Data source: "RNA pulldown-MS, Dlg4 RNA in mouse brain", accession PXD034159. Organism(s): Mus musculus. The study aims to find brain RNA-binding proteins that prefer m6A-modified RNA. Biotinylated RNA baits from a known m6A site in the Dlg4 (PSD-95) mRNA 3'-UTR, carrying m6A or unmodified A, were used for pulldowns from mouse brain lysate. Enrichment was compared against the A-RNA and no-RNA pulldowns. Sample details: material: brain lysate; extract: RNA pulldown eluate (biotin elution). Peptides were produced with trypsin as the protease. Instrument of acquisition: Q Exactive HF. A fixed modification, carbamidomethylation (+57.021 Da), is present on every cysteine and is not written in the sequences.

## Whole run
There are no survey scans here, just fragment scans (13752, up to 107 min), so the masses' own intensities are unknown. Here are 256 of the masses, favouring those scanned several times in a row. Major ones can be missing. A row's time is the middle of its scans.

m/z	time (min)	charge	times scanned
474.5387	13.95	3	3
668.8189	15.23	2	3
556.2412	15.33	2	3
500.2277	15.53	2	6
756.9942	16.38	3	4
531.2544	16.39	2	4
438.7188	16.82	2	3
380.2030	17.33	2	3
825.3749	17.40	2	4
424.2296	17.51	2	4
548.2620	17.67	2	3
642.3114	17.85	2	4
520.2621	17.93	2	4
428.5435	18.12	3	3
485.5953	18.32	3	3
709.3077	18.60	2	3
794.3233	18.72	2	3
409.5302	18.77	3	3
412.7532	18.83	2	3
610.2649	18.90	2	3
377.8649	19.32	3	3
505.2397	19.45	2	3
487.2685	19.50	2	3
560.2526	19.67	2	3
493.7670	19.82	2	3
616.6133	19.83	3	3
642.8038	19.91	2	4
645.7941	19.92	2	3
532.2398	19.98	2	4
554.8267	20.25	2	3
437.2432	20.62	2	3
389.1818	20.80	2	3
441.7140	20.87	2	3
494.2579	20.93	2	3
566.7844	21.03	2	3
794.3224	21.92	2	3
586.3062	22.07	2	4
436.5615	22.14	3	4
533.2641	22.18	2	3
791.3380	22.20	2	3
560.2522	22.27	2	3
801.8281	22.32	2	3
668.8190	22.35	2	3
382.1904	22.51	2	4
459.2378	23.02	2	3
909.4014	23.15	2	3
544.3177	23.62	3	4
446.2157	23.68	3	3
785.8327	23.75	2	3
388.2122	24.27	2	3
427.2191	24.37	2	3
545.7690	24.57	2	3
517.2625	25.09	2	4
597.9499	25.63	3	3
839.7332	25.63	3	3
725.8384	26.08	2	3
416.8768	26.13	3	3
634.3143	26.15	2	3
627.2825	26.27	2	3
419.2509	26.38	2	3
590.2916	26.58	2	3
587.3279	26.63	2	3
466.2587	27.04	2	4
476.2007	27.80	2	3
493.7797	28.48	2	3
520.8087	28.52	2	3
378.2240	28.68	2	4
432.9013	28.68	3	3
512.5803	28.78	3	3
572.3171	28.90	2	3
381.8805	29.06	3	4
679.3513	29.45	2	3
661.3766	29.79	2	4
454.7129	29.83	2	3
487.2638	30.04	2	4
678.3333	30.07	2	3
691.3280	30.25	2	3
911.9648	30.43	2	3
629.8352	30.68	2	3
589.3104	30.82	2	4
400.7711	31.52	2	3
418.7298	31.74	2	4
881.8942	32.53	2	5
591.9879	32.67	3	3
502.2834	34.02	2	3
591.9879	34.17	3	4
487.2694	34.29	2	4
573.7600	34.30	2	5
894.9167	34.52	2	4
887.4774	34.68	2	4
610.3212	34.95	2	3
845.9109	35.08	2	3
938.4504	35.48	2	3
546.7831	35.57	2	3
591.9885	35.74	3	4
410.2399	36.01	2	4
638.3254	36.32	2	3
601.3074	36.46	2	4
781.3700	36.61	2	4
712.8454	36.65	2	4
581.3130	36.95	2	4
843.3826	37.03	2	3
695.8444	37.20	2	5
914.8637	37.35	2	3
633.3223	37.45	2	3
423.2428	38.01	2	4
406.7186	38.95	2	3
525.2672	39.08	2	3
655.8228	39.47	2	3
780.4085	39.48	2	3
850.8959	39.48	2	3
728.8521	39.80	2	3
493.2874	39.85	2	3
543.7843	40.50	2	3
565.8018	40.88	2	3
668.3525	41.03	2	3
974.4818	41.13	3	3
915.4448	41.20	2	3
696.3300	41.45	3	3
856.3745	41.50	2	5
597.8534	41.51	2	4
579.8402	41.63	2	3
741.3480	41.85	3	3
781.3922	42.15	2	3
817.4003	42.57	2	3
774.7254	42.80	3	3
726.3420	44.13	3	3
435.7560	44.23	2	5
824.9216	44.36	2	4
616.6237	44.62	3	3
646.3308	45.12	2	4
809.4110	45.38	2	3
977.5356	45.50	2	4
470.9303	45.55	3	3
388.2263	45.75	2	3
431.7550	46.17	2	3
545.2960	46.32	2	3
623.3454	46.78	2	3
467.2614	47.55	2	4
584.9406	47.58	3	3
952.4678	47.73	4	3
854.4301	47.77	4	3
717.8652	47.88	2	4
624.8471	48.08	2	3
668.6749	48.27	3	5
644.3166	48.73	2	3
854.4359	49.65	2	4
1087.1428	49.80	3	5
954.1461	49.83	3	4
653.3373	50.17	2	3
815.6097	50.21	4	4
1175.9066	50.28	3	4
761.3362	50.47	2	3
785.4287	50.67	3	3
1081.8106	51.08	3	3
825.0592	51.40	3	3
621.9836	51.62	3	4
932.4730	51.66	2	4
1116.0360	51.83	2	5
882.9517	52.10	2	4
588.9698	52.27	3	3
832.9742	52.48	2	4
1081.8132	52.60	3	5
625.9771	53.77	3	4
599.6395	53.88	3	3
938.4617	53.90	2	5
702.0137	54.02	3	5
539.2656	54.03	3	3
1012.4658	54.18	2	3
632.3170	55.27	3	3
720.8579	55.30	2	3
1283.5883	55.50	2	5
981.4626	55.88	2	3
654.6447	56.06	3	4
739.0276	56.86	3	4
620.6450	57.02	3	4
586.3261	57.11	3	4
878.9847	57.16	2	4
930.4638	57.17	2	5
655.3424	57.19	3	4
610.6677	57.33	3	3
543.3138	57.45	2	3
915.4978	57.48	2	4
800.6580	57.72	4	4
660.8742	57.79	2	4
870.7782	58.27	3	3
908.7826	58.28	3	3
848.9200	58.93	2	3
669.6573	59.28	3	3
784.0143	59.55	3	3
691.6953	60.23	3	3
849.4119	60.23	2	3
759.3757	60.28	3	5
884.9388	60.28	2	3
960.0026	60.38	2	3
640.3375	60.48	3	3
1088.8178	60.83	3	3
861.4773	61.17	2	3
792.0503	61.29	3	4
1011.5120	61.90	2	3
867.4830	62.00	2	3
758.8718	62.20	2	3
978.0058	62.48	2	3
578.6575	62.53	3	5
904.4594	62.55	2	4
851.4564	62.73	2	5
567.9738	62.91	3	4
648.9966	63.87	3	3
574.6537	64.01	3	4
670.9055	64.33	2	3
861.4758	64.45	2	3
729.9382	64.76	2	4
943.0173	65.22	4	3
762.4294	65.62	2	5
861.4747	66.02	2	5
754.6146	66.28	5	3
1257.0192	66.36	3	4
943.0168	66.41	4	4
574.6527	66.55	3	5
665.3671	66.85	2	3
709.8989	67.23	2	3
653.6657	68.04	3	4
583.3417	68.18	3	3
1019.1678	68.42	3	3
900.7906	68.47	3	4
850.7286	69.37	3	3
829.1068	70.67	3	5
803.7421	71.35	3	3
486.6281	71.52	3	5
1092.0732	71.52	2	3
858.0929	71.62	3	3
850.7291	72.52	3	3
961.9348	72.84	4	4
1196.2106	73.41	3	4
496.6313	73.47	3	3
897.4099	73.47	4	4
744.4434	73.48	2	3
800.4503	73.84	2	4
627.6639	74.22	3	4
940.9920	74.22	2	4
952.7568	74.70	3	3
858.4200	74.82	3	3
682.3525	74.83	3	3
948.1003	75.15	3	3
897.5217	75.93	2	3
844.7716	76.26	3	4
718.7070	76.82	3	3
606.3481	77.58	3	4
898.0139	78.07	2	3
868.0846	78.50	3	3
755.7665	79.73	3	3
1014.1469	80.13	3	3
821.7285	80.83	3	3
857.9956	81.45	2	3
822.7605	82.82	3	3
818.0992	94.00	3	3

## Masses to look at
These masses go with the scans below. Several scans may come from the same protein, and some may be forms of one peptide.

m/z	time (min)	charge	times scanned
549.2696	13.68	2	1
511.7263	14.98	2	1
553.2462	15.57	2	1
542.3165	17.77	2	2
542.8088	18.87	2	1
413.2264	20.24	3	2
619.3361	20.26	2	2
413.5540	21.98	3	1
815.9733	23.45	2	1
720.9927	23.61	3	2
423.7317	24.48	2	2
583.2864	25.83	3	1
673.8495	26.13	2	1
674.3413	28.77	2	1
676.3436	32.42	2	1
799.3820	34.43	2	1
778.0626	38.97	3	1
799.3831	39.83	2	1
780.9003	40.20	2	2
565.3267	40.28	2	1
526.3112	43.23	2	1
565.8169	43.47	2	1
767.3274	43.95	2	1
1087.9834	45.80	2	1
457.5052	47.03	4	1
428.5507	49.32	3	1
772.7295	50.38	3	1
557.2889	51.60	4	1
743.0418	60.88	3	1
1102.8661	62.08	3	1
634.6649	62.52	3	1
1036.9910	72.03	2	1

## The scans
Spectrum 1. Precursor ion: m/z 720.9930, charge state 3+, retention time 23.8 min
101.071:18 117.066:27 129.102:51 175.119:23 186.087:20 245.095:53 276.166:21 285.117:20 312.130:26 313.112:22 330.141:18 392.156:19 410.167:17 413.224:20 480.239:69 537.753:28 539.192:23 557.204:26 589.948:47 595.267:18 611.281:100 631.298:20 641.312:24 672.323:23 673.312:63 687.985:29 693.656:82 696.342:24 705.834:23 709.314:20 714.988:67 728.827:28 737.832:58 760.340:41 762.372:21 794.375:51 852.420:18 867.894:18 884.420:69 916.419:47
Peptide: QGGSPM(ox)IEGVDDAKEM(ox)AHTR - very high
Marked peaks:
884.420: y16-CH4SO++
480.239: y8++
714.988: p-H2O+++
673.312: y12++
737.832: y13++
245.095: PM(ox) internal
794.375: y14++
916.419: y16++
760.340: y6+
537.753: y9++
728.827: y13-H2O++
557.204: b6-NH3+
312.130: b4-H2O+
696.342: y6-CH4SO+
641.312: y12-CH4SO++
705.834: y13-CH4SO++
175.119: y1+
313.112: b4-NH3+
762.372: y14-CH4SO++
276.166: y2+
186.087: b2+
631.298: y5+
413.224: y3+
867.894: y15++
330.141: b4+
595.267: y10++
101.071: a1+
410.167: b5-NH3+

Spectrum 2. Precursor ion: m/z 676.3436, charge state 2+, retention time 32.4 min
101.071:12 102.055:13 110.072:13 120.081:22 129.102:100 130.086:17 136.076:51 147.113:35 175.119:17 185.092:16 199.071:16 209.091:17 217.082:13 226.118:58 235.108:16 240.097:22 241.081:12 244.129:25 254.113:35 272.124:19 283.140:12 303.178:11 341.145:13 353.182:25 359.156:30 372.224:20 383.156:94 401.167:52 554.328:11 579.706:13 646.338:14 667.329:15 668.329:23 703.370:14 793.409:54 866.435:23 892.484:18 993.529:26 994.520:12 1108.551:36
Peptide: N(deam)KDTVFEEQIK - very high
Marked peaks:
129.102: y1-H2O+
226.118: b2-H2O+
793.409: y6+
1108.551: y9+
147.113: y1+
359.156: b3+
993.529: y8+
244.129: b2+
120.081: immonium F
892.484: y7+
130.086: y1-NH3+
667.329: p-H2O++
646.338: y5+
341.145: b3-H2O+
102.055: immonium E
101.071: immonium Q

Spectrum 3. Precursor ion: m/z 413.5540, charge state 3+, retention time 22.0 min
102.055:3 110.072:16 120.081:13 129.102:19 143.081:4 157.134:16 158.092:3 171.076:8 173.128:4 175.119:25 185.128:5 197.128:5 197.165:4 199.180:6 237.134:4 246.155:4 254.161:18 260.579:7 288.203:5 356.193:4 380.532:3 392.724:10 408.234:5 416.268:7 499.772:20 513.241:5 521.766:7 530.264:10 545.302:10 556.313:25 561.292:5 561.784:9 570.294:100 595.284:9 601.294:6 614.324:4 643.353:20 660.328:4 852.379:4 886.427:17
Peptide: VPRPEN(deam)EQLR - very high
Marked peaks:
570.294: y9++
175.119: y1+
254.161: PR internal
886.427: y7+
545.302: y4+
595.284: PRPEN(deam) internal
561.784: y9-NH3++
521.766: y8++
197.128: b2+
288.203: y2+
561.292: y9-H2O++
660.328: y5+
102.055: immonium E
380.532: y9+++
158.092: y1-NH3+

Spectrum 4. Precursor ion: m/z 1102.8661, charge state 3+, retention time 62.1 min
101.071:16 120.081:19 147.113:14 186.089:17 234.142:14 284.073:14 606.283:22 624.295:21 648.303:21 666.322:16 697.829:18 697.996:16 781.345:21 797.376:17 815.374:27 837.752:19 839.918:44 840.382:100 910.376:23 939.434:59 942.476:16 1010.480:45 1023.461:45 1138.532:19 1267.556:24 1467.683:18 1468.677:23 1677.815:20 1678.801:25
Peptide: GQEHTIDELKQDSFPISLEQAVTDAAM(ox)TSK via the M+1 peak - very high
Marked peaks:
840.382: y8+
939.434: y9+
1010.480: y10+
1023.461: b9+
1267.556: y12+
910.376: b8+
1468.677: y14+ isotope
606.283: y6-H2O+
624.295: y6+
648.303: b6-H2O+
781.345: b7+
1677.815: y16+
120.081: immonium F
1138.532: y11+
697.829: b12++
1467.683: y14+
186.089: b2+
101.071: immonium Q
666.322: b6+
147.113: y1+
234.142: y2+

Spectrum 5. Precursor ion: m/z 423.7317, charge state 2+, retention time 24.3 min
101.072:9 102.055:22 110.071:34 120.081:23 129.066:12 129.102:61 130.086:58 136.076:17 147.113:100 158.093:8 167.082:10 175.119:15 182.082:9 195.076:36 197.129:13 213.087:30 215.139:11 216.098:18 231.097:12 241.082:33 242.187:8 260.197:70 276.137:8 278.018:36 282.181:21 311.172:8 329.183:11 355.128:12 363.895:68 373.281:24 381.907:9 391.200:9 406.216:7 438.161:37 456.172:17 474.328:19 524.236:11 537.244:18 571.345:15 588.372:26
Peptide: EENTLLK - very high
Marked peaks:
147.113: y1+
260.197: y2+
129.102: y1-H2O+
130.086: y1-NH3+
241.082: b2-H2O+
588.372: y5+
373.281: y3+
102.055: a1+
474.328: y4+
216.098: NT internal
456.172: b4-H2O+
571.345: y5-NH3+
197.129: TL-H2O internal
231.097: a2+
355.128: b3-H2O+
215.139: TL internal
329.183: NTL internal
311.172: NTL-H2O internal
242.187: y2-H2O+

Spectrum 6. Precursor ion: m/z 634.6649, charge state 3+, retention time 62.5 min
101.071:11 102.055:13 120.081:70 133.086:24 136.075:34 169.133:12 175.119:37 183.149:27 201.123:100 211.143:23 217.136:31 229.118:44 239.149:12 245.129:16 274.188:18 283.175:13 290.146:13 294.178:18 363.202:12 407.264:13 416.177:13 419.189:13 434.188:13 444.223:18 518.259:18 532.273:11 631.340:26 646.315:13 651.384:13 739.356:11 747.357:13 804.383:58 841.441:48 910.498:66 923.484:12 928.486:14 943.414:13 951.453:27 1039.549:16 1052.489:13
Peptide: LPPVPFAQTFGTNLEDR - very high
Marked peaks:
120.081: immonium F
804.383: y7+
175.119: y1+
951.453: y8+
183.149: a2+
211.143: b2+
444.223: PFAQ internal
294.178: PPV internal
290.146: y2+
651.384: b6+
747.357: y6+
646.315: y5+
419.189: y3+
407.264: b4+
102.055: immonium E
739.356: y13-H2O++
101.071: immonium Q
532.273: y4+

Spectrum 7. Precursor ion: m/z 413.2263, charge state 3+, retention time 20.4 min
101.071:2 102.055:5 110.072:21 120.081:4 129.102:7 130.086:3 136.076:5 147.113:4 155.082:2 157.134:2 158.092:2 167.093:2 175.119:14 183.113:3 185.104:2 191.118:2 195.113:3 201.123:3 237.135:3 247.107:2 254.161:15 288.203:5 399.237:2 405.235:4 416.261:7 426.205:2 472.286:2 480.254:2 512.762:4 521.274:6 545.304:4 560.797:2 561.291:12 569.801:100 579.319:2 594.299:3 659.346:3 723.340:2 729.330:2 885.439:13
Compared with scan 3, this peptide measures about 0.98 Da lighter. Shared peaks include scan 3's y1+, y2+ and y4+. Moved by the same mass, divided by the ion's charge: that scan's y5+ to 659.346, y7+ to 885.439, y8++ to 521.274, y9++ to 569.801.
Peptide: VPRPENEQLR - very high
Marked peaks:
569.801: y9++
254.161: PR internal
175.119: y1+
885.439: y7+
561.291: y9-NH3++
416.261: y3+
521.274: y8++
288.203: y2+
102.055: immonium E
512.762: y8-NH3++
545.304: y4+
594.299: PRPEN internal
659.346: y5+
579.319: b5+
723.340: PRPENE internal
560.797: y9-H2O++
158.092: y1-NH3+
480.254: PRPE internal
101.071: immonium Q
399.237: y3-NH3+

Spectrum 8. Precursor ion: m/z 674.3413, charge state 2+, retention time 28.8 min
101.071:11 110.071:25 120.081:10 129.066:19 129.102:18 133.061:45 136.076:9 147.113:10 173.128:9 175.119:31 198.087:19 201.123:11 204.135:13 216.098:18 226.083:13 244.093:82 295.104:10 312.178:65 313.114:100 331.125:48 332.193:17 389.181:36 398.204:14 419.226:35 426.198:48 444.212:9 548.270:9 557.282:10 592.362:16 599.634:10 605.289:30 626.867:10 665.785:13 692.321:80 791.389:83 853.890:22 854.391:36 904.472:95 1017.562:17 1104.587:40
Peptide: N(deam)QSIIVSGESGAGK - high or NQ(deam)SIIVSGESGAGK - very low
Same sequence; the site is what is uncertain.
Marked peaks for the leading candidate:
313.114: b3-H2O+
904.472: y10+
791.389: y9+
244.093: b2+
692.321: y8+
426.198: b4-H2O+
331.125: b3+
1104.587: y12+
419.226: y5+
605.289: y7+
129.066: GA internal
129.102: y1-H2O+
216.098: a2+
1017.562: y11+
332.193: y4+
226.083: b2-H2O+
204.135: y2+
201.123: SI internal
101.071: immonium Q
147.113: y1+
444.212: b4+
173.128: SI-CO internal
548.270: y6+

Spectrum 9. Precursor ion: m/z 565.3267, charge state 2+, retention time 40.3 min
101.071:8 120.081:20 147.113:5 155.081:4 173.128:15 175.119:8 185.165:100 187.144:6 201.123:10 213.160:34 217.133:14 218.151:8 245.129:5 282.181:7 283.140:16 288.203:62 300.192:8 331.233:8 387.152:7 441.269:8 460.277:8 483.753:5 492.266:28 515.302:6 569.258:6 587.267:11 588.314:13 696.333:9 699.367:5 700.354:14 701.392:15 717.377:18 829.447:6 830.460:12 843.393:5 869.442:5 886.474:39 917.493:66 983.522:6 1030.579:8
Peptide: VLSLQEEIAK - very high
Marked peaks:
185.165: a2+
917.493: y8+
213.160: b2+
717.377: y6+
700.354: y6-NH3+
830.460: y7+
201.123: y2-NH3+
331.233: y3+
218.151: y2+
101.071: immonium Q
300.192: b3+
460.277: y4+
1030.579: y9+
282.181: b3-H2O+
387.152: QEE internal
699.367: y6-H2O+
147.113: y1+
Apparently also in the isolation window: FPGQLNADLR/2 at m/z 565.80, with y1+ 175.119, b2+ 245.129, y2+ 288.203, y5+ 588.314, y6+ 701.392, y7+ 829.447, y8+ 886.474, y9+ 983.522

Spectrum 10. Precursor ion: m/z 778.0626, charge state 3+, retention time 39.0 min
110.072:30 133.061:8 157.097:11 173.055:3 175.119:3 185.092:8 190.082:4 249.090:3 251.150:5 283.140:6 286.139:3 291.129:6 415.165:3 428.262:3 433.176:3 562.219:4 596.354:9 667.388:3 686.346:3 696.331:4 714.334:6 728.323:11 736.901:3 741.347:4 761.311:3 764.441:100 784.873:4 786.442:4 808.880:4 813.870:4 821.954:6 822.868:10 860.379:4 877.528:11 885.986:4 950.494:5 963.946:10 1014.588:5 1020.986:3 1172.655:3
Peptide: SPTM(ox)EQAVQTASAHLPAPAPVGR - very high
Marked peaks:
764.441: y8+
110.072: immonium H
877.528: y9+
157.097: a2+
596.354: y6+
185.092: b2+
821.954: y17++
1014.588: y10+
251.150: HL internal
786.442: y16++
784.873: b15++
562.219: b5+
860.379: b8+
885.986: y18++
433.176: b4+
428.262: y4+
736.901: y15++
286.139: b3+
249.090: TM(ox) internal
1172.655: y12+
761.311: b7+
667.388: y7+
415.165: b4-H2O+
175.119: y1+

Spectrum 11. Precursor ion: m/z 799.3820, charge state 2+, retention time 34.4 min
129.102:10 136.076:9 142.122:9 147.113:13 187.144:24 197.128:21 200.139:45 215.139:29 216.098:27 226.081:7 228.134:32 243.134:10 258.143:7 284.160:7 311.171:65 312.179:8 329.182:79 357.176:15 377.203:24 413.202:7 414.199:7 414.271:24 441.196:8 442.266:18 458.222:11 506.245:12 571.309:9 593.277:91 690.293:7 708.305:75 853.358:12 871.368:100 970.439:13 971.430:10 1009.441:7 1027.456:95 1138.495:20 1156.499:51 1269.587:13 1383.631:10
Peptide: LTNLEGVYN(deam)SETEK - very high
Marked peaks:
871.368: y7+
1027.456: y9+
593.277: y5+
329.182: b3+
708.305: y6+
311.171: b3-H2O+
1156.499: y10+
200.139: NL-CO internal
228.134: NL internal
215.139: b2+
216.098: TN internal
377.203: y3+
187.144: a2+
414.271: a4+
197.128: b2-H2O+
1138.495: y10-H2O+
442.266: b4+
357.176: NLE internal
147.113: y1+
1269.587: y11+
970.439: y8+
506.245: y4+
853.358: y7-H2O+
458.222: TNLE internal
243.134: LE internal
129.102: y1-H2O+
1383.631: y12+
571.309: b5+
136.076: immonium Y
690.293: y6-H2O+
258.143: y2-H2O+
1009.441: y9-H2O+
414.199: NLEG internal

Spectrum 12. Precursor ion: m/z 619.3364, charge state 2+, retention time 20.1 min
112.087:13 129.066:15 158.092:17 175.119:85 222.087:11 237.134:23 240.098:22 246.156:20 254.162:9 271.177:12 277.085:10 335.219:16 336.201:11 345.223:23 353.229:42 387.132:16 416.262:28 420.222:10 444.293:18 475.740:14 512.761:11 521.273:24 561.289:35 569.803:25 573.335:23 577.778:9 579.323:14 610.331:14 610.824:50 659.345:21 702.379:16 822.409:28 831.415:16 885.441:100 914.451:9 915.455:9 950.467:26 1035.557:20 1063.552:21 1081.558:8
Same neutral mass as scan 7, in a different charge state and at about the same time. Shared peaks include scan 7's b5+, y1+, y3+, y5+, y7+, y8++ and y9++.
Peptide: VPRPENEQLR - very high
Marked peaks:
885.441: y7+
175.119: y1+
610.824: p-NH3++
353.229: b3+
561.289: y9-NH3++
822.409: b7+
416.262: y3+
950.467: b8+
569.803: y9++
521.273: y8++
1063.552: b9+
659.345: y5+
1035.557: a9+
158.092: y1-NH3+
335.219: b3-H2O+
475.740: b8++
610.331: p-H2O++
579.323: b5+
112.087: immonium R-NH3
271.177: y2-NH3+
336.201: b3-NH3+
512.761: y8-NH3++
254.162: PR internal
Apparently also in the isolation window: EQM(ox)EEEVVAR/2 at m/z 618.28, with y2+ 246.156, y3+ 345.223, y4+ 444.293, y5+ 573.335, y6+ 702.379, y7+ 831.415

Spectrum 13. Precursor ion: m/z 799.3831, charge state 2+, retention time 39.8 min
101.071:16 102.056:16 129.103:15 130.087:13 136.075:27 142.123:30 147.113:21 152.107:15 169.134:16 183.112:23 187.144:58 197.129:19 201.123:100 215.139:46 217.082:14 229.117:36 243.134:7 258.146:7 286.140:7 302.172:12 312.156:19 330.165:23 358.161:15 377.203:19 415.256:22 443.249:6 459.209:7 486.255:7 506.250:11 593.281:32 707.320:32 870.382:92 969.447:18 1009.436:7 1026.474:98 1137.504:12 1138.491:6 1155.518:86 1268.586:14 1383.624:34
Same precursor as scan 11, but 5 min later. A modification may sit on another residue here, which would move the fragments between the two sites. Shared peaks include scan 11's b2+, y1+, y3+, y4+, y5+ and y12+.
Peptide: LTN(deam)LEGVYNSETEK - very high
Marked peaks:
201.123: N(deam)L-CO internal
1026.474: y9+
870.382: y7+
1155.518: y10+
187.144: a2+
215.139: b2+
229.117: N(deam)L internal
1383.624: y12+
593.281: y5+
707.320: y6+
136.075: immonium Y
330.165: b3+
415.256: a4+
147.113: y1+
312.156: b3-H2O+
197.129: b2-H2O+
377.203: y3+
969.447: y8+
102.056: immonium E
129.103: y1-H2O+
358.161: N(deam)LE internal
217.082: TN(deam) internal
1268.586: y11+
130.087: y1-NH3+
302.172: a3+
1137.504: y10-H2O+
506.250: y4+
459.209: TN(deam)LE internal
258.146: y2-H2O+
243.134: LE internal
286.140: EGV internal
1009.436: y9-NH3+
443.249: b4+
1138.491: y10-NH3+

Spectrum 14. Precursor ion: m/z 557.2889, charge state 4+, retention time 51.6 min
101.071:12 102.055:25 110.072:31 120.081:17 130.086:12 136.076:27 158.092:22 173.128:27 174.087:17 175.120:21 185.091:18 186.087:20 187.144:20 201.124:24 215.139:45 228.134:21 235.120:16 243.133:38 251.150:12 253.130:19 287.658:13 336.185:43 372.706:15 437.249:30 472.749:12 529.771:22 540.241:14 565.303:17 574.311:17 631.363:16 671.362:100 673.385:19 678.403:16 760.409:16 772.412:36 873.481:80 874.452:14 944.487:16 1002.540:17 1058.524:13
Peptide: NSLHLLM(ox)ETLNATTPHYVR - very high
Marked peaks:
671.362: y5+
215.139: TL internal
336.185: y5++
772.412: y6+
110.072: immonium H
437.249: y3+
136.076: immonium Y
173.128: SL-CO internal
102.055: immonium E
201.124: SL internal
158.092: y1-NH3+
529.771: y9++
175.120: y1+
228.134: LN internal
187.144: TL-CO internal
186.087: NA internal
574.311: y4+
174.087: a2+
565.303: b5+
235.120: PH internal
678.403: b6+
944.487: y8+
287.658: y4++
1058.524: y9+
251.150: LH internal
472.749: y8++

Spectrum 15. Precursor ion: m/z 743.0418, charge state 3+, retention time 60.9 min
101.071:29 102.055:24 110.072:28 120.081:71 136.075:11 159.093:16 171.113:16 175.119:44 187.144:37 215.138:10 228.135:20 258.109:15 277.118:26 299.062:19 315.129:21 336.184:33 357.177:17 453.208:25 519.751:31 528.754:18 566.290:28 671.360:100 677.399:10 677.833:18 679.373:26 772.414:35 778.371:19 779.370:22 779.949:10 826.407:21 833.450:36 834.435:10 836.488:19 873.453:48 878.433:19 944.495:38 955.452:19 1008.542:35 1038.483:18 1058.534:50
Compared with scan 14, the neutral mass is about 0.98 Da heavier. The peaks in common include scan 14's y1+, y5+, y5++, y6+, y8+ and y9+. Moved by the same mass: scan 14's b5+ to 566.290, b6+ to 679.373.
Peptide: N(deam)SLHLLM(ox)ETLNATTPHYVR - high
Marked peaks:
671.360: y5+
1058.534: y9+
873.453: y7+
175.119: y1+
944.495: y8+
187.144: TL-CO internal
772.414: y6+
336.184: y5++
519.751: b9-H2O++
110.072: immonium H
566.290: b5+
679.373: b6+
453.208: b4+
102.055: immonium E
826.407: b7+
228.135: LN internal
955.452: b8+
1038.483: b9-H2O+
528.754: b9++
677.833: b12++
136.075: immonium Y
215.138: TL internal

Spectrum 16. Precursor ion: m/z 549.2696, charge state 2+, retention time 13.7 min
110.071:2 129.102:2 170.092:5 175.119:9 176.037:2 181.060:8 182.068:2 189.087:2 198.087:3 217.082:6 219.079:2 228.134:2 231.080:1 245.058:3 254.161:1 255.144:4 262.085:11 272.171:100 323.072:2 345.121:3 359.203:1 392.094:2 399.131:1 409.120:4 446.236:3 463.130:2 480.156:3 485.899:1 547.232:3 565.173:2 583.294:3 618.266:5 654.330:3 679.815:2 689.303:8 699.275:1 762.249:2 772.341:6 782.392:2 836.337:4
Peptide: SEVQAHSPSR - high
Marked peaks:
175.119: y1+
217.082: b2+
654.330: y6+
446.236: y4+
583.294: y5+
782.392: y7+
189.087: a2+
110.071: immonium H
359.203: y3+
Apparently also in the isolation window: NM(ox)M(ox)AACDPR/2 at m/z 549.21, with b2+ 262.085, y2+ 272.171, b3+ 409.120, b4+ 480.156, y4+ 547.232, y5+ 618.266, y6+ 689.303, y7+ 836.337

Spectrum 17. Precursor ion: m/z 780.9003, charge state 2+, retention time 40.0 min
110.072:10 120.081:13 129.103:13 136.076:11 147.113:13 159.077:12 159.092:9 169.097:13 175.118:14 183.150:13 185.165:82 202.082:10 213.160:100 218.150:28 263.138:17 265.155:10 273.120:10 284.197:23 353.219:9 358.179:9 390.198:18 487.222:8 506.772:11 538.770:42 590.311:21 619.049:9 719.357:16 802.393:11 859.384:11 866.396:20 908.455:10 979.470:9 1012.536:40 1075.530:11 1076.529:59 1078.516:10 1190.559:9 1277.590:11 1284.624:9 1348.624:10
Peptide: VLASNPIM(ox)ESIGN(deam)AK - very high
Marked peaks:
213.160: b2+
185.165: a2+
1076.529: y10+
538.770: y10++
1012.536: y10-CH4SO+
218.150: y2+
284.197: b3+
590.311: y6+
866.396: y8+
390.198: y4+
719.357: y7+
129.103: y1-H2O+
147.113: y1+
159.077: AS internal
1277.590: y12+
506.772: y10-CH4SO++
802.393: y8-CH4SO+
273.120: ASN internal
1348.624: y13+
202.082: SN internal
979.470: y9+
358.179: PIM(ox) internal
1190.559: y11+
353.219: b4-H2O+
487.222: PIM(ox)E internal

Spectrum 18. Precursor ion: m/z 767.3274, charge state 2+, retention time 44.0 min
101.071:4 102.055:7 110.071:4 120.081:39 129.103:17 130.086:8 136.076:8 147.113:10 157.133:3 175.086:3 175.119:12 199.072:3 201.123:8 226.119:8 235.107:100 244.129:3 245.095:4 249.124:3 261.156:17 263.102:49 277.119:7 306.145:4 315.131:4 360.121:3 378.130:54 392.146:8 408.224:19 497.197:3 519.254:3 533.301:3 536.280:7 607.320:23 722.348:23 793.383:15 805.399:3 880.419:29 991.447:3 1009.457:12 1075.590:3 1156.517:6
Peptide: DFDFESAN(deam)AQFNK - very high
Marked peaks:
235.107: a2+
378.130: b3+
263.102: b2+
120.081: immonium F
880.419: y8+
607.320: y5+
722.348: y6+
408.224: y3+
261.156: y2+
129.103: y1-H2O+
793.383: y7+
1009.457: y9+
147.113: y1+
392.146: DFE internal
130.086: y1-NH3+
277.119: FE internal
536.280: y4+
102.055: immonium E
1156.517: y10+
245.095: b2-H2O+
315.131: N(deam)AQ internal
101.071: immonium Q
244.129: y2-NH3+
519.254: y4-NH3+
991.447: y9-H2O+
249.124: FE-CO internal
360.121: b3-H2O+

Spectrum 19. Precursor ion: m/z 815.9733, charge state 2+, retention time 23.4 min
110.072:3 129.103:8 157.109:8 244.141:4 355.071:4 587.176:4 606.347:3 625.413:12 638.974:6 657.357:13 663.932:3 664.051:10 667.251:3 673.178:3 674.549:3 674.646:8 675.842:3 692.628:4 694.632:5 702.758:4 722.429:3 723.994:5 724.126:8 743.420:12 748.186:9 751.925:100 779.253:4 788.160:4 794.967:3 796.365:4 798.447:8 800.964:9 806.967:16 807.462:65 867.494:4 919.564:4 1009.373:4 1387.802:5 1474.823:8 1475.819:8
Peptide: RSPVPARPLPPTSQK - high
Marked peaks:
807.462: p-NH3++
806.967: p-H2O++
657.357: y6+
129.103: y1-H2O+
1475.819: y14+ isotope
1474.823: y14+
1387.802: y13+
867.494: y8+
244.141: b2+

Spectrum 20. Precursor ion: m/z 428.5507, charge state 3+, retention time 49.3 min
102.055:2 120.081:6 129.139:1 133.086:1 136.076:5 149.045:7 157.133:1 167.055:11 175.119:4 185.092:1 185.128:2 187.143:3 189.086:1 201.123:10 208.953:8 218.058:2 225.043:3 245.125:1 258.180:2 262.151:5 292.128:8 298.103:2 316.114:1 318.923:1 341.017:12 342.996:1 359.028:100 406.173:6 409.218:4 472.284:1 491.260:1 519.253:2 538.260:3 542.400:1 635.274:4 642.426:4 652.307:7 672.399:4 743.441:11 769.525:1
Peptide: YQNLLNEFSR - very high
Marked peaks:
292.128: b2+
652.307: y5+
120.081: immonium F
406.173: b3+
262.151: y2+
136.076: immonium Y
409.218: y3+
635.274: y5-NH3+
175.119: y1+
538.260: y4+
519.253: b4+
102.055: immonium E
491.260: a4+
245.125: y2-NH3+

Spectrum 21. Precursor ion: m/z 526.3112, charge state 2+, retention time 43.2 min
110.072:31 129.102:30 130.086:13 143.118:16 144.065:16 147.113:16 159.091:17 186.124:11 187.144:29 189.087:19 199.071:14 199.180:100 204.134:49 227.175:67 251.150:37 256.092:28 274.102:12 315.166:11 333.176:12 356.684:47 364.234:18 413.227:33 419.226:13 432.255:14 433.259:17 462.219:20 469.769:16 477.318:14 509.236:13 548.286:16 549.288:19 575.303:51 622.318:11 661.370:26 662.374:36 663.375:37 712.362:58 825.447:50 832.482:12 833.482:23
Peptide: LLLHLEEGK - very high
Marked peaks:
199.180: a2+
227.175: b2+
712.362: y6+
575.303: y5+
825.447: y7+
204.134: y2+
356.684: y6++
251.150: LH internal
413.227: y7++
110.072: immonium H
129.102: y1-H2O+
462.219: y4+
364.234: LLH internal
147.113: y1+
469.769: y8++
477.318: b4+
130.086: y1-NH3+
509.236: HLEE internal
333.176: y3+
186.124: y2-H2O+
315.166: y3-H2O+

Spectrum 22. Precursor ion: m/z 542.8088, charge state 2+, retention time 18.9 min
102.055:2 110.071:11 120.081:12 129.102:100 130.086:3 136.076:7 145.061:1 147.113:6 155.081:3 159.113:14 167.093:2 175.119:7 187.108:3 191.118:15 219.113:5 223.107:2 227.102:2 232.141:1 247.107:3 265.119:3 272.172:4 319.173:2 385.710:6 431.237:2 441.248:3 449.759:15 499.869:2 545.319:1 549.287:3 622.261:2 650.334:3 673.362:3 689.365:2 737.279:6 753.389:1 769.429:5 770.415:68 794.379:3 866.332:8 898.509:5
Peptide: SVKPQ(deam)LAQGR - high or SVKPQLAQ(deam)GR - very low
Same sequence; the site is what is uncertain.
Marked peaks for the leading candidate:
770.415: y7+
449.759: y8++
159.113: a2+
175.119: y1+
385.710: y7++
898.509: y8+
441.248: y8-NH3++
673.362: y6+
187.108: b2+
431.237: y4+
232.141: y2+
753.389: y7-NH3+

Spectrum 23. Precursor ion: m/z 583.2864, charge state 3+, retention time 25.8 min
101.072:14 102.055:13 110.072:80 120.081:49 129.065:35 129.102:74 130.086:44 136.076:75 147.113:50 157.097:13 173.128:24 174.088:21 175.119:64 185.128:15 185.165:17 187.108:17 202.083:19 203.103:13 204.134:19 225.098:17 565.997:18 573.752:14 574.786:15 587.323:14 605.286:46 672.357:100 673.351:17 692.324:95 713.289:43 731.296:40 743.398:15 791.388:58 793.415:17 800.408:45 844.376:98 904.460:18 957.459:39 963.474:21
Compared with scan 8, the neutral mass is about 400.17 Da heavier. The peaks in common include scan 8's y1+, y2+, y7+, y8+, y9+ and y10+. Moved by the same mass: that scan's b3+ to 731.296 (b6+ here), b4+ to 844.376 (b7+ here).
Peptide: DERN(deam)QSIIVSGESGAGK - low or DERNQ(deam)SIIVSGESGAGK - very low
Same sequence; the site is what is uncertain.
Marked peaks for the leading candidate:
844.376: b7+
692.324: y8+
129.102: y1-H2O+
791.388: y9+
147.113: y1+
605.286: y7+
130.086: y1-NH3+
713.289: b6-H2O+
731.296: b6+
957.459: b8+
129.065: GA internal
204.134: y2+
904.460: y10+
187.108: y2-NH3+
101.072: immonium Q
102.055: immonium E

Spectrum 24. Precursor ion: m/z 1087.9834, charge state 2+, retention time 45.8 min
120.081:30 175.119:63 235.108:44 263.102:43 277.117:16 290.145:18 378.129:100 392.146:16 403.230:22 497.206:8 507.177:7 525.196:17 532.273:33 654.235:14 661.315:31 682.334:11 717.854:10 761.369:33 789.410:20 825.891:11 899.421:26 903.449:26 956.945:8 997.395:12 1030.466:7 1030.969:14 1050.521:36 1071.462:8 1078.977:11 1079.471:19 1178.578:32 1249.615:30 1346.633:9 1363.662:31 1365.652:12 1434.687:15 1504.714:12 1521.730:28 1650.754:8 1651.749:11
Relative to scan 18, this peptide measures about 641.31 Da heavier. Recurring here: scan 18's b2+ and b3+. Shifted by that mass: scan 18's y6+ to 1363.662 (y11+ here), y7+ to 1434.687 (y12+ here), y8+ to 1521.730 (y13+ here), y9+ to 1650.754 (y14+ here).
Peptide: DFDFESANAQFNKEEIDR - very high
Marked peaks:
378.129: b3+
175.119: y1+
235.108: a2+
263.102: b2+
1050.521: y8+
532.273: y4+
761.369: y13++
1178.578: y9+
661.315: y5+
1363.662: y11+
120.081: immonium F
1249.615: y10+
1521.730: y13+
899.421: y15++
903.449: y7+
403.230: y3+
789.410: y6+
1079.471: p-NH3++
290.145: y2+
525.196: b4+
392.146: DFE internal
277.117: FE internal
1434.687: y12+
1030.969: y17++ isotope
654.235: b5+
1504.714: y13-NH3+
997.395: b9+
825.891: y14++
682.334: y11++
1651.749: y14+ isotope
1078.977: p-H2O++
717.854: y12++
1346.633: y11-NH3+
956.945: y16++
1650.754: y14+
497.206: a4+
1030.466: y17++

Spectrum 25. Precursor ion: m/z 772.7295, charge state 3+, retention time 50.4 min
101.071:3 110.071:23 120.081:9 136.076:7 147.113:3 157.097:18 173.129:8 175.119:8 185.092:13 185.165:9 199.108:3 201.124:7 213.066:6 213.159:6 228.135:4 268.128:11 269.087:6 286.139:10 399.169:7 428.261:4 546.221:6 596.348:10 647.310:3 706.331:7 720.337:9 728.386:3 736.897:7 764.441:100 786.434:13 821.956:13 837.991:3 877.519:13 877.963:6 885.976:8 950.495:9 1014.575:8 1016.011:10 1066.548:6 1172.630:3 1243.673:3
Relative to scan 10, this peptide measures about 16.00 Da lighter. Shared peaks include scan 10's y6+, y8+, y9+, y10+, y15++, y16++, y17++ and y18++. Shifted by that mass: that scan's b5+ to 546.221.
Peptide: SPTMEQAVQTASAHLPAPAPVGR - very high
Marked peaks:
764.441: y8+
110.071: immonium H
157.097: a2+
786.434: y16++
185.092: b2+
821.956: y17++
877.519: y9+
268.128: b3-H2O+
286.139: b3+
1016.011: y20++
596.348: y6+
950.495: y19++
720.337: b14++
175.119: y1+
1014.575: y10+
885.976: y18++
736.897: y15++
399.169: b4-H2O+
546.221: b5+
1066.548: y21++
428.261: y4+
228.135: VQ internal
1243.673: y13+
728.386: y15-NH3++
199.108: PT internal
101.071: immonium Q

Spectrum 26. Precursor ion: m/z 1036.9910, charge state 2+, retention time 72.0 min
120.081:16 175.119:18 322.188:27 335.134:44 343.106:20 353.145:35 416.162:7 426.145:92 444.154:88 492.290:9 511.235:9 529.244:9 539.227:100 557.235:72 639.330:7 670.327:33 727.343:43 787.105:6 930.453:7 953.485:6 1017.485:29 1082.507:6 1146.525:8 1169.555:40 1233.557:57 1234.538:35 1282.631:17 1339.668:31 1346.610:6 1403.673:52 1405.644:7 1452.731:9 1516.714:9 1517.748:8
Peptide: (pyro)-QACTLLGISESYQM(ox)GIFR - very high
Marked peaks:
539.227: b5-H2O+
426.145: b4-H2O+
444.154: b4+
557.235: b5+
1233.557: y10+
1403.673: y12+
727.343: b7+
1169.555: y10-CH4SO+
670.327: b6+
1339.668: y12-CH4SO+
1017.485: y8+
322.188: y2+
343.106: b3+
175.119: y1+
120.081: immonium F
492.290: y4+
529.244: a5+
1146.525: y9+
416.162: a4+
639.330: y5+
930.453: y7+
953.485: y8-CH4SO+

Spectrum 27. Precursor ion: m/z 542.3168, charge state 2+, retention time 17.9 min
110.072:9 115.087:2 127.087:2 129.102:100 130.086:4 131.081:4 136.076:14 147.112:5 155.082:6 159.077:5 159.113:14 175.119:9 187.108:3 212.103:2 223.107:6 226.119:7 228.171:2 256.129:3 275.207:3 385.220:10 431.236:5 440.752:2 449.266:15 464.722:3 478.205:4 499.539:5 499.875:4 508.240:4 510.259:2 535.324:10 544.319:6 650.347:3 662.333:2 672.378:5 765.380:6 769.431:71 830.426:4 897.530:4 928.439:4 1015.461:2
Compared with scan 22, the neutral mass is about 0.98 Da lighter. The peaks in common include that scan's b2+, y1+ and y4+. Shifted by that mass, divided by the ion's charge: that scan's y6+ to 672.378, y7+ to 769.431, y7++ to 385.220, y8+ to 897.530, y8++ to 449.266.
Peptide: SVKPQLAQGR - very high
Marked peaks:
769.431: y7+
449.266: y8++
159.113: a2+
385.220: y7++
175.119: y1+
544.319: y5+
672.378: y6+
431.236: y4+
897.530: y8+
187.108: b2+
440.752: y8-NH3++

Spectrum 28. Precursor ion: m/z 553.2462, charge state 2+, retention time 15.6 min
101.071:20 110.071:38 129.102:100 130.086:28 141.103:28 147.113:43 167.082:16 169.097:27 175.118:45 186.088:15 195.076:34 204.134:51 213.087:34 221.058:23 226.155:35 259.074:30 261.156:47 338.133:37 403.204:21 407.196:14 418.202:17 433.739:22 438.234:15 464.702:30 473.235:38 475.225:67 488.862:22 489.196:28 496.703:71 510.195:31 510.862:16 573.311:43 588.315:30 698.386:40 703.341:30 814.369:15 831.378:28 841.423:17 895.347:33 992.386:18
Peptide: LPDQEM(ox)GDGK - high
Marked peaks:
129.102: y1-H2O+
496.703: y9++
204.134: y2+
147.113: y1+
895.347: y8+
464.702: y9-CH4SO++
130.086: y1-NH3+
101.071: immonium Q

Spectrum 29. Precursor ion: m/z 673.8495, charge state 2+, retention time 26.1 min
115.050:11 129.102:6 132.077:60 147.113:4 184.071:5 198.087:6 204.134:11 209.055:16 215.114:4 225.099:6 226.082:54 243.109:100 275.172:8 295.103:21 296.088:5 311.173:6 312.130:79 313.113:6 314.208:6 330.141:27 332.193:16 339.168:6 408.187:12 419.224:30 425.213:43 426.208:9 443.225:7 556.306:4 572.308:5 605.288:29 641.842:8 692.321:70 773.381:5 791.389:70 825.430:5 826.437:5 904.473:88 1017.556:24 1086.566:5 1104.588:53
Compared with scan 8, this peptide measures about 0.98 Da lighter. Recurring here: scan 8's y4+, y5+, y7+, y8+, y9+, y10+, y11+ and y12+. Shifted by that mass: that scan's b2+ to 243.109, b3+ to 330.141, b4+ to 443.225.
Peptide: NQSIIVSGESGAGK - very high
Marked peaks:
243.109: b2+
904.473: y10+
312.130: b3-H2O+
692.321: y8+
791.389: y9+
226.082: b2-NH3+
1104.588: y12+
425.213: b4-H2O+
419.224: y5+
605.288: y7+
330.141: b3+
1017.556: y11+
332.193: y4+
204.134: y2+
275.172: y3+
443.225: b4+
313.113: b3-NH3+
314.208: SII internal
225.099: b2-H2O+
129.102: y1-H2O+
773.381: y9-H2O+
556.306: b5+
215.114: a2+
147.113: y1+

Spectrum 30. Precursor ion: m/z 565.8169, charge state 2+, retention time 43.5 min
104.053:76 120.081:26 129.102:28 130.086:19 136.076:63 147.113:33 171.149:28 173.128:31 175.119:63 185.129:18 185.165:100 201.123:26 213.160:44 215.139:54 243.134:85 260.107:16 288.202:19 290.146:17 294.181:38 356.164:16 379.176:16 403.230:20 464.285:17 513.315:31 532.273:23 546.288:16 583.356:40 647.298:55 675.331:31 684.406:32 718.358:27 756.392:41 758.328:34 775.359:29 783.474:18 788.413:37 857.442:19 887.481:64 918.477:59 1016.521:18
Relative to scan 9, the neutral mass is about 0.98 Da heavier. Recurring here: scan 9's b2+ and y1+. Moved by the same mass: scan 9's y6+ to 718.358, y8+ to 918.477.
Peptide: VLSLQ(deam)EEIAK - low
Marked peaks:
185.165: a2+
918.477: y8+
213.160: b2+
147.113: y1+
129.102: y1-H2O+
718.358: y6+
201.123: y2-NH3+
130.086: y1-NH3+

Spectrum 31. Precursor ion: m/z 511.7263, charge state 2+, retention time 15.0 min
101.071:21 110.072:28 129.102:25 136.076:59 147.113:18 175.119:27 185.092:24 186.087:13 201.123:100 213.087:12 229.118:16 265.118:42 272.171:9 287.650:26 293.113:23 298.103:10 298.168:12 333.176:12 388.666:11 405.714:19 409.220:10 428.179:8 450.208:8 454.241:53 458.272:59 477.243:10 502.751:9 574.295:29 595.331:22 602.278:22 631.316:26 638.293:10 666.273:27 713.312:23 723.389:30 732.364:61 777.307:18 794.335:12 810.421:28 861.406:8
Peptide: DLQGM(ox)EGEK - very high
Marked peaks:
201.123: a2+
666.273: y6+
129.102: y1-H2O+
602.278: y6-CH4SO+
101.071: immonium Q
147.113: y1+
777.307: y7-NH3+
229.118: b2+
794.335: y7+
333.176: y3+
388.666: y7-H2O++
Apparently also in the isolation window: DPSGAHPSVR/2 at m/z 511.75, with y1+ 175.119, b2+ 213.087, b5+ 428.179, y4+ 458.272, y5+ 595.331, y7+ 723.389, y8+ 810.421

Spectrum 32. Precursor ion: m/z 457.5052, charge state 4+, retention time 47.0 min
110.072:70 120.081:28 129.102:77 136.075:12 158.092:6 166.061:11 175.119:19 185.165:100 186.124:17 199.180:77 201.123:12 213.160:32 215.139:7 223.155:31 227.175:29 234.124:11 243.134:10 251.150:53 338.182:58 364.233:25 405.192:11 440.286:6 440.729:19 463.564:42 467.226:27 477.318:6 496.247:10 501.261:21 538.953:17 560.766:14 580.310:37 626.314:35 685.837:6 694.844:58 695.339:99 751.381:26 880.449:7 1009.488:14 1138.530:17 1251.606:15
Peptide: VLLLHLEEGKDLEYR - very high
Marked peaks:
185.165: a2+
695.339: y5+
199.180: LL-CO internal
110.072: immonium H
338.182: y2+
694.844: y11++
251.150: LH internal
463.564: y11+++
580.310: y4+
626.314: y10++
213.160: b2+
223.155: LH-CO internal
227.175: LL internal
467.226: y3+
751.381: y12++
364.233: LLH internal
501.261: y12+++
440.729: y7++
175.119: y1+
1138.530: y9+
186.124: GK internal
538.953: y13+++
1251.606: y10+
560.766: y9-H2O++
1009.488: y8+
136.075: immonium Y
243.134: LE internal
496.247: y8-H2O++
880.449: y7+
215.139: LE-CO internal
685.837: y11-H2O++
477.318: LLLH internal
158.092: y1-NH3+

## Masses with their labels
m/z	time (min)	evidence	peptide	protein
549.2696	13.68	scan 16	SEVQAHSPSR	Map2
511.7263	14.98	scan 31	DLQGM(ox)EGEK	Map2
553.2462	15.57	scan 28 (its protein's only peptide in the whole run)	LPDQEM(ox)GDGK	Arfgef2 (rests on one peptide)
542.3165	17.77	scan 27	SVKPQLAQGR	Lsm14a
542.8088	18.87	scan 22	SVKPQ(deam)LAQGR (site uncertain)	Lsm14a
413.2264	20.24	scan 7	VPRPENEQLR	Lsm14a
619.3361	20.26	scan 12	VPRPENEQLR	Lsm14a
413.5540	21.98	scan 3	VPRPEN(deam)EQLR	Lsm14a
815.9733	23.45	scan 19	RSPVPARPLPPTSQK	Lsm14a
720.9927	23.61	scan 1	QGGSPM(ox)IEGVDDAKEM(ox)AHTR	Myo5a
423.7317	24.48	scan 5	EENTLLK	Myo5a
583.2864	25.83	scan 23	DERN(deam)QSIIVSGESGAGK (site uncertain)	Myo5a
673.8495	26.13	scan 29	NQSIIVSGESGAGK	Myo5a (or a close relative)
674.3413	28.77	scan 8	N(deam)QSIIVSGESGAGK (site uncertain)	Myo5a (or a close relative)
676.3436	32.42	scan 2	N(deam)KDTVFEEQIK	Myo5a
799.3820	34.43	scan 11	LTNLEGVYN(deam)SETEK	Myo5a
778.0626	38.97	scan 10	SPTM(ox)EQAVQTASAHLPAPAPVGR	Lsm14a
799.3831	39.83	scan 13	LTN(deam)LEGVYNSETEK	Myo5a
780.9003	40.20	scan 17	VLASNPIM(ox)ESIGN(deam)AK	Myo5a
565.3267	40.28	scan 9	VLSLQEEIAK	Myo5a
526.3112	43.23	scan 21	LLLHLEEGK	Myo5a
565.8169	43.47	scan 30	VLSLQ(deam)EEIAK (uncertain)	Myo5a, if the peptide is right
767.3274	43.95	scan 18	DFDFESAN(deam)AQFNK	Lsm14a
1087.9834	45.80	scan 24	DFDFESANAQFNKEEIDR	Lsm14a
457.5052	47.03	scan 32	VLLLHLEEGKDLEYR	Myo5a
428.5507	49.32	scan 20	YQNLLNEFSR	Myo5a
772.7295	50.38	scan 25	SPTMEQAVQTASAHLPAPAPVGR	Lsm14a
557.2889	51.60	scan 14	NSLHLLM(ox)ETLNATTPHYVR	Myo5a
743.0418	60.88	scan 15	N(deam)SLHLLM(ox)ETLNATTPHYVR	Myo5a
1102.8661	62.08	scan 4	GQEHTIDELKQDSFPISLEQAVTDAAM(ox)TSK via the M+1 peak	Map2
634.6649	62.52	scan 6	LPPVPFAQTFGTNLEDR	Map2
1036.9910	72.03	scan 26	(pyro)-QACTLLGISESYQM(ox)GIFR	Myo5a

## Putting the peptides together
- Scans 1, 2, 5, 8, 9, 11, 13, 14, 15, 17, 20, 21, 23, 26, 29 and 32: 13 peptides of Unconventional myosin-Va (Myo5a, Q99104). These scans cover residues 37-51, 153-169, 196-210, 290-327, 568-578, 641-659, 950-963, 985-994, 1029-1035 and 1078-1087 of its 1853 residues. 1 of the peptides could also come from a close relative. Scan 30 may belong here too.
- Scans 3, 7, 10, 12, 18, 19, 22, 24, 25 and 27: 6 peptides of Protein LSM14 homolog A (Lsm14a, Q8K2F8). These scans cover residues 172-181, 192-229, 244-253 and 294-311 of its 462 residues.
- Scans 4, 6, 16 and 31: 4 peptides of Microtubule-associated protein 2 (Map2, P20357). These scans cover residues 210-235, 484-513 and 1479-1488 of its 1828 residues.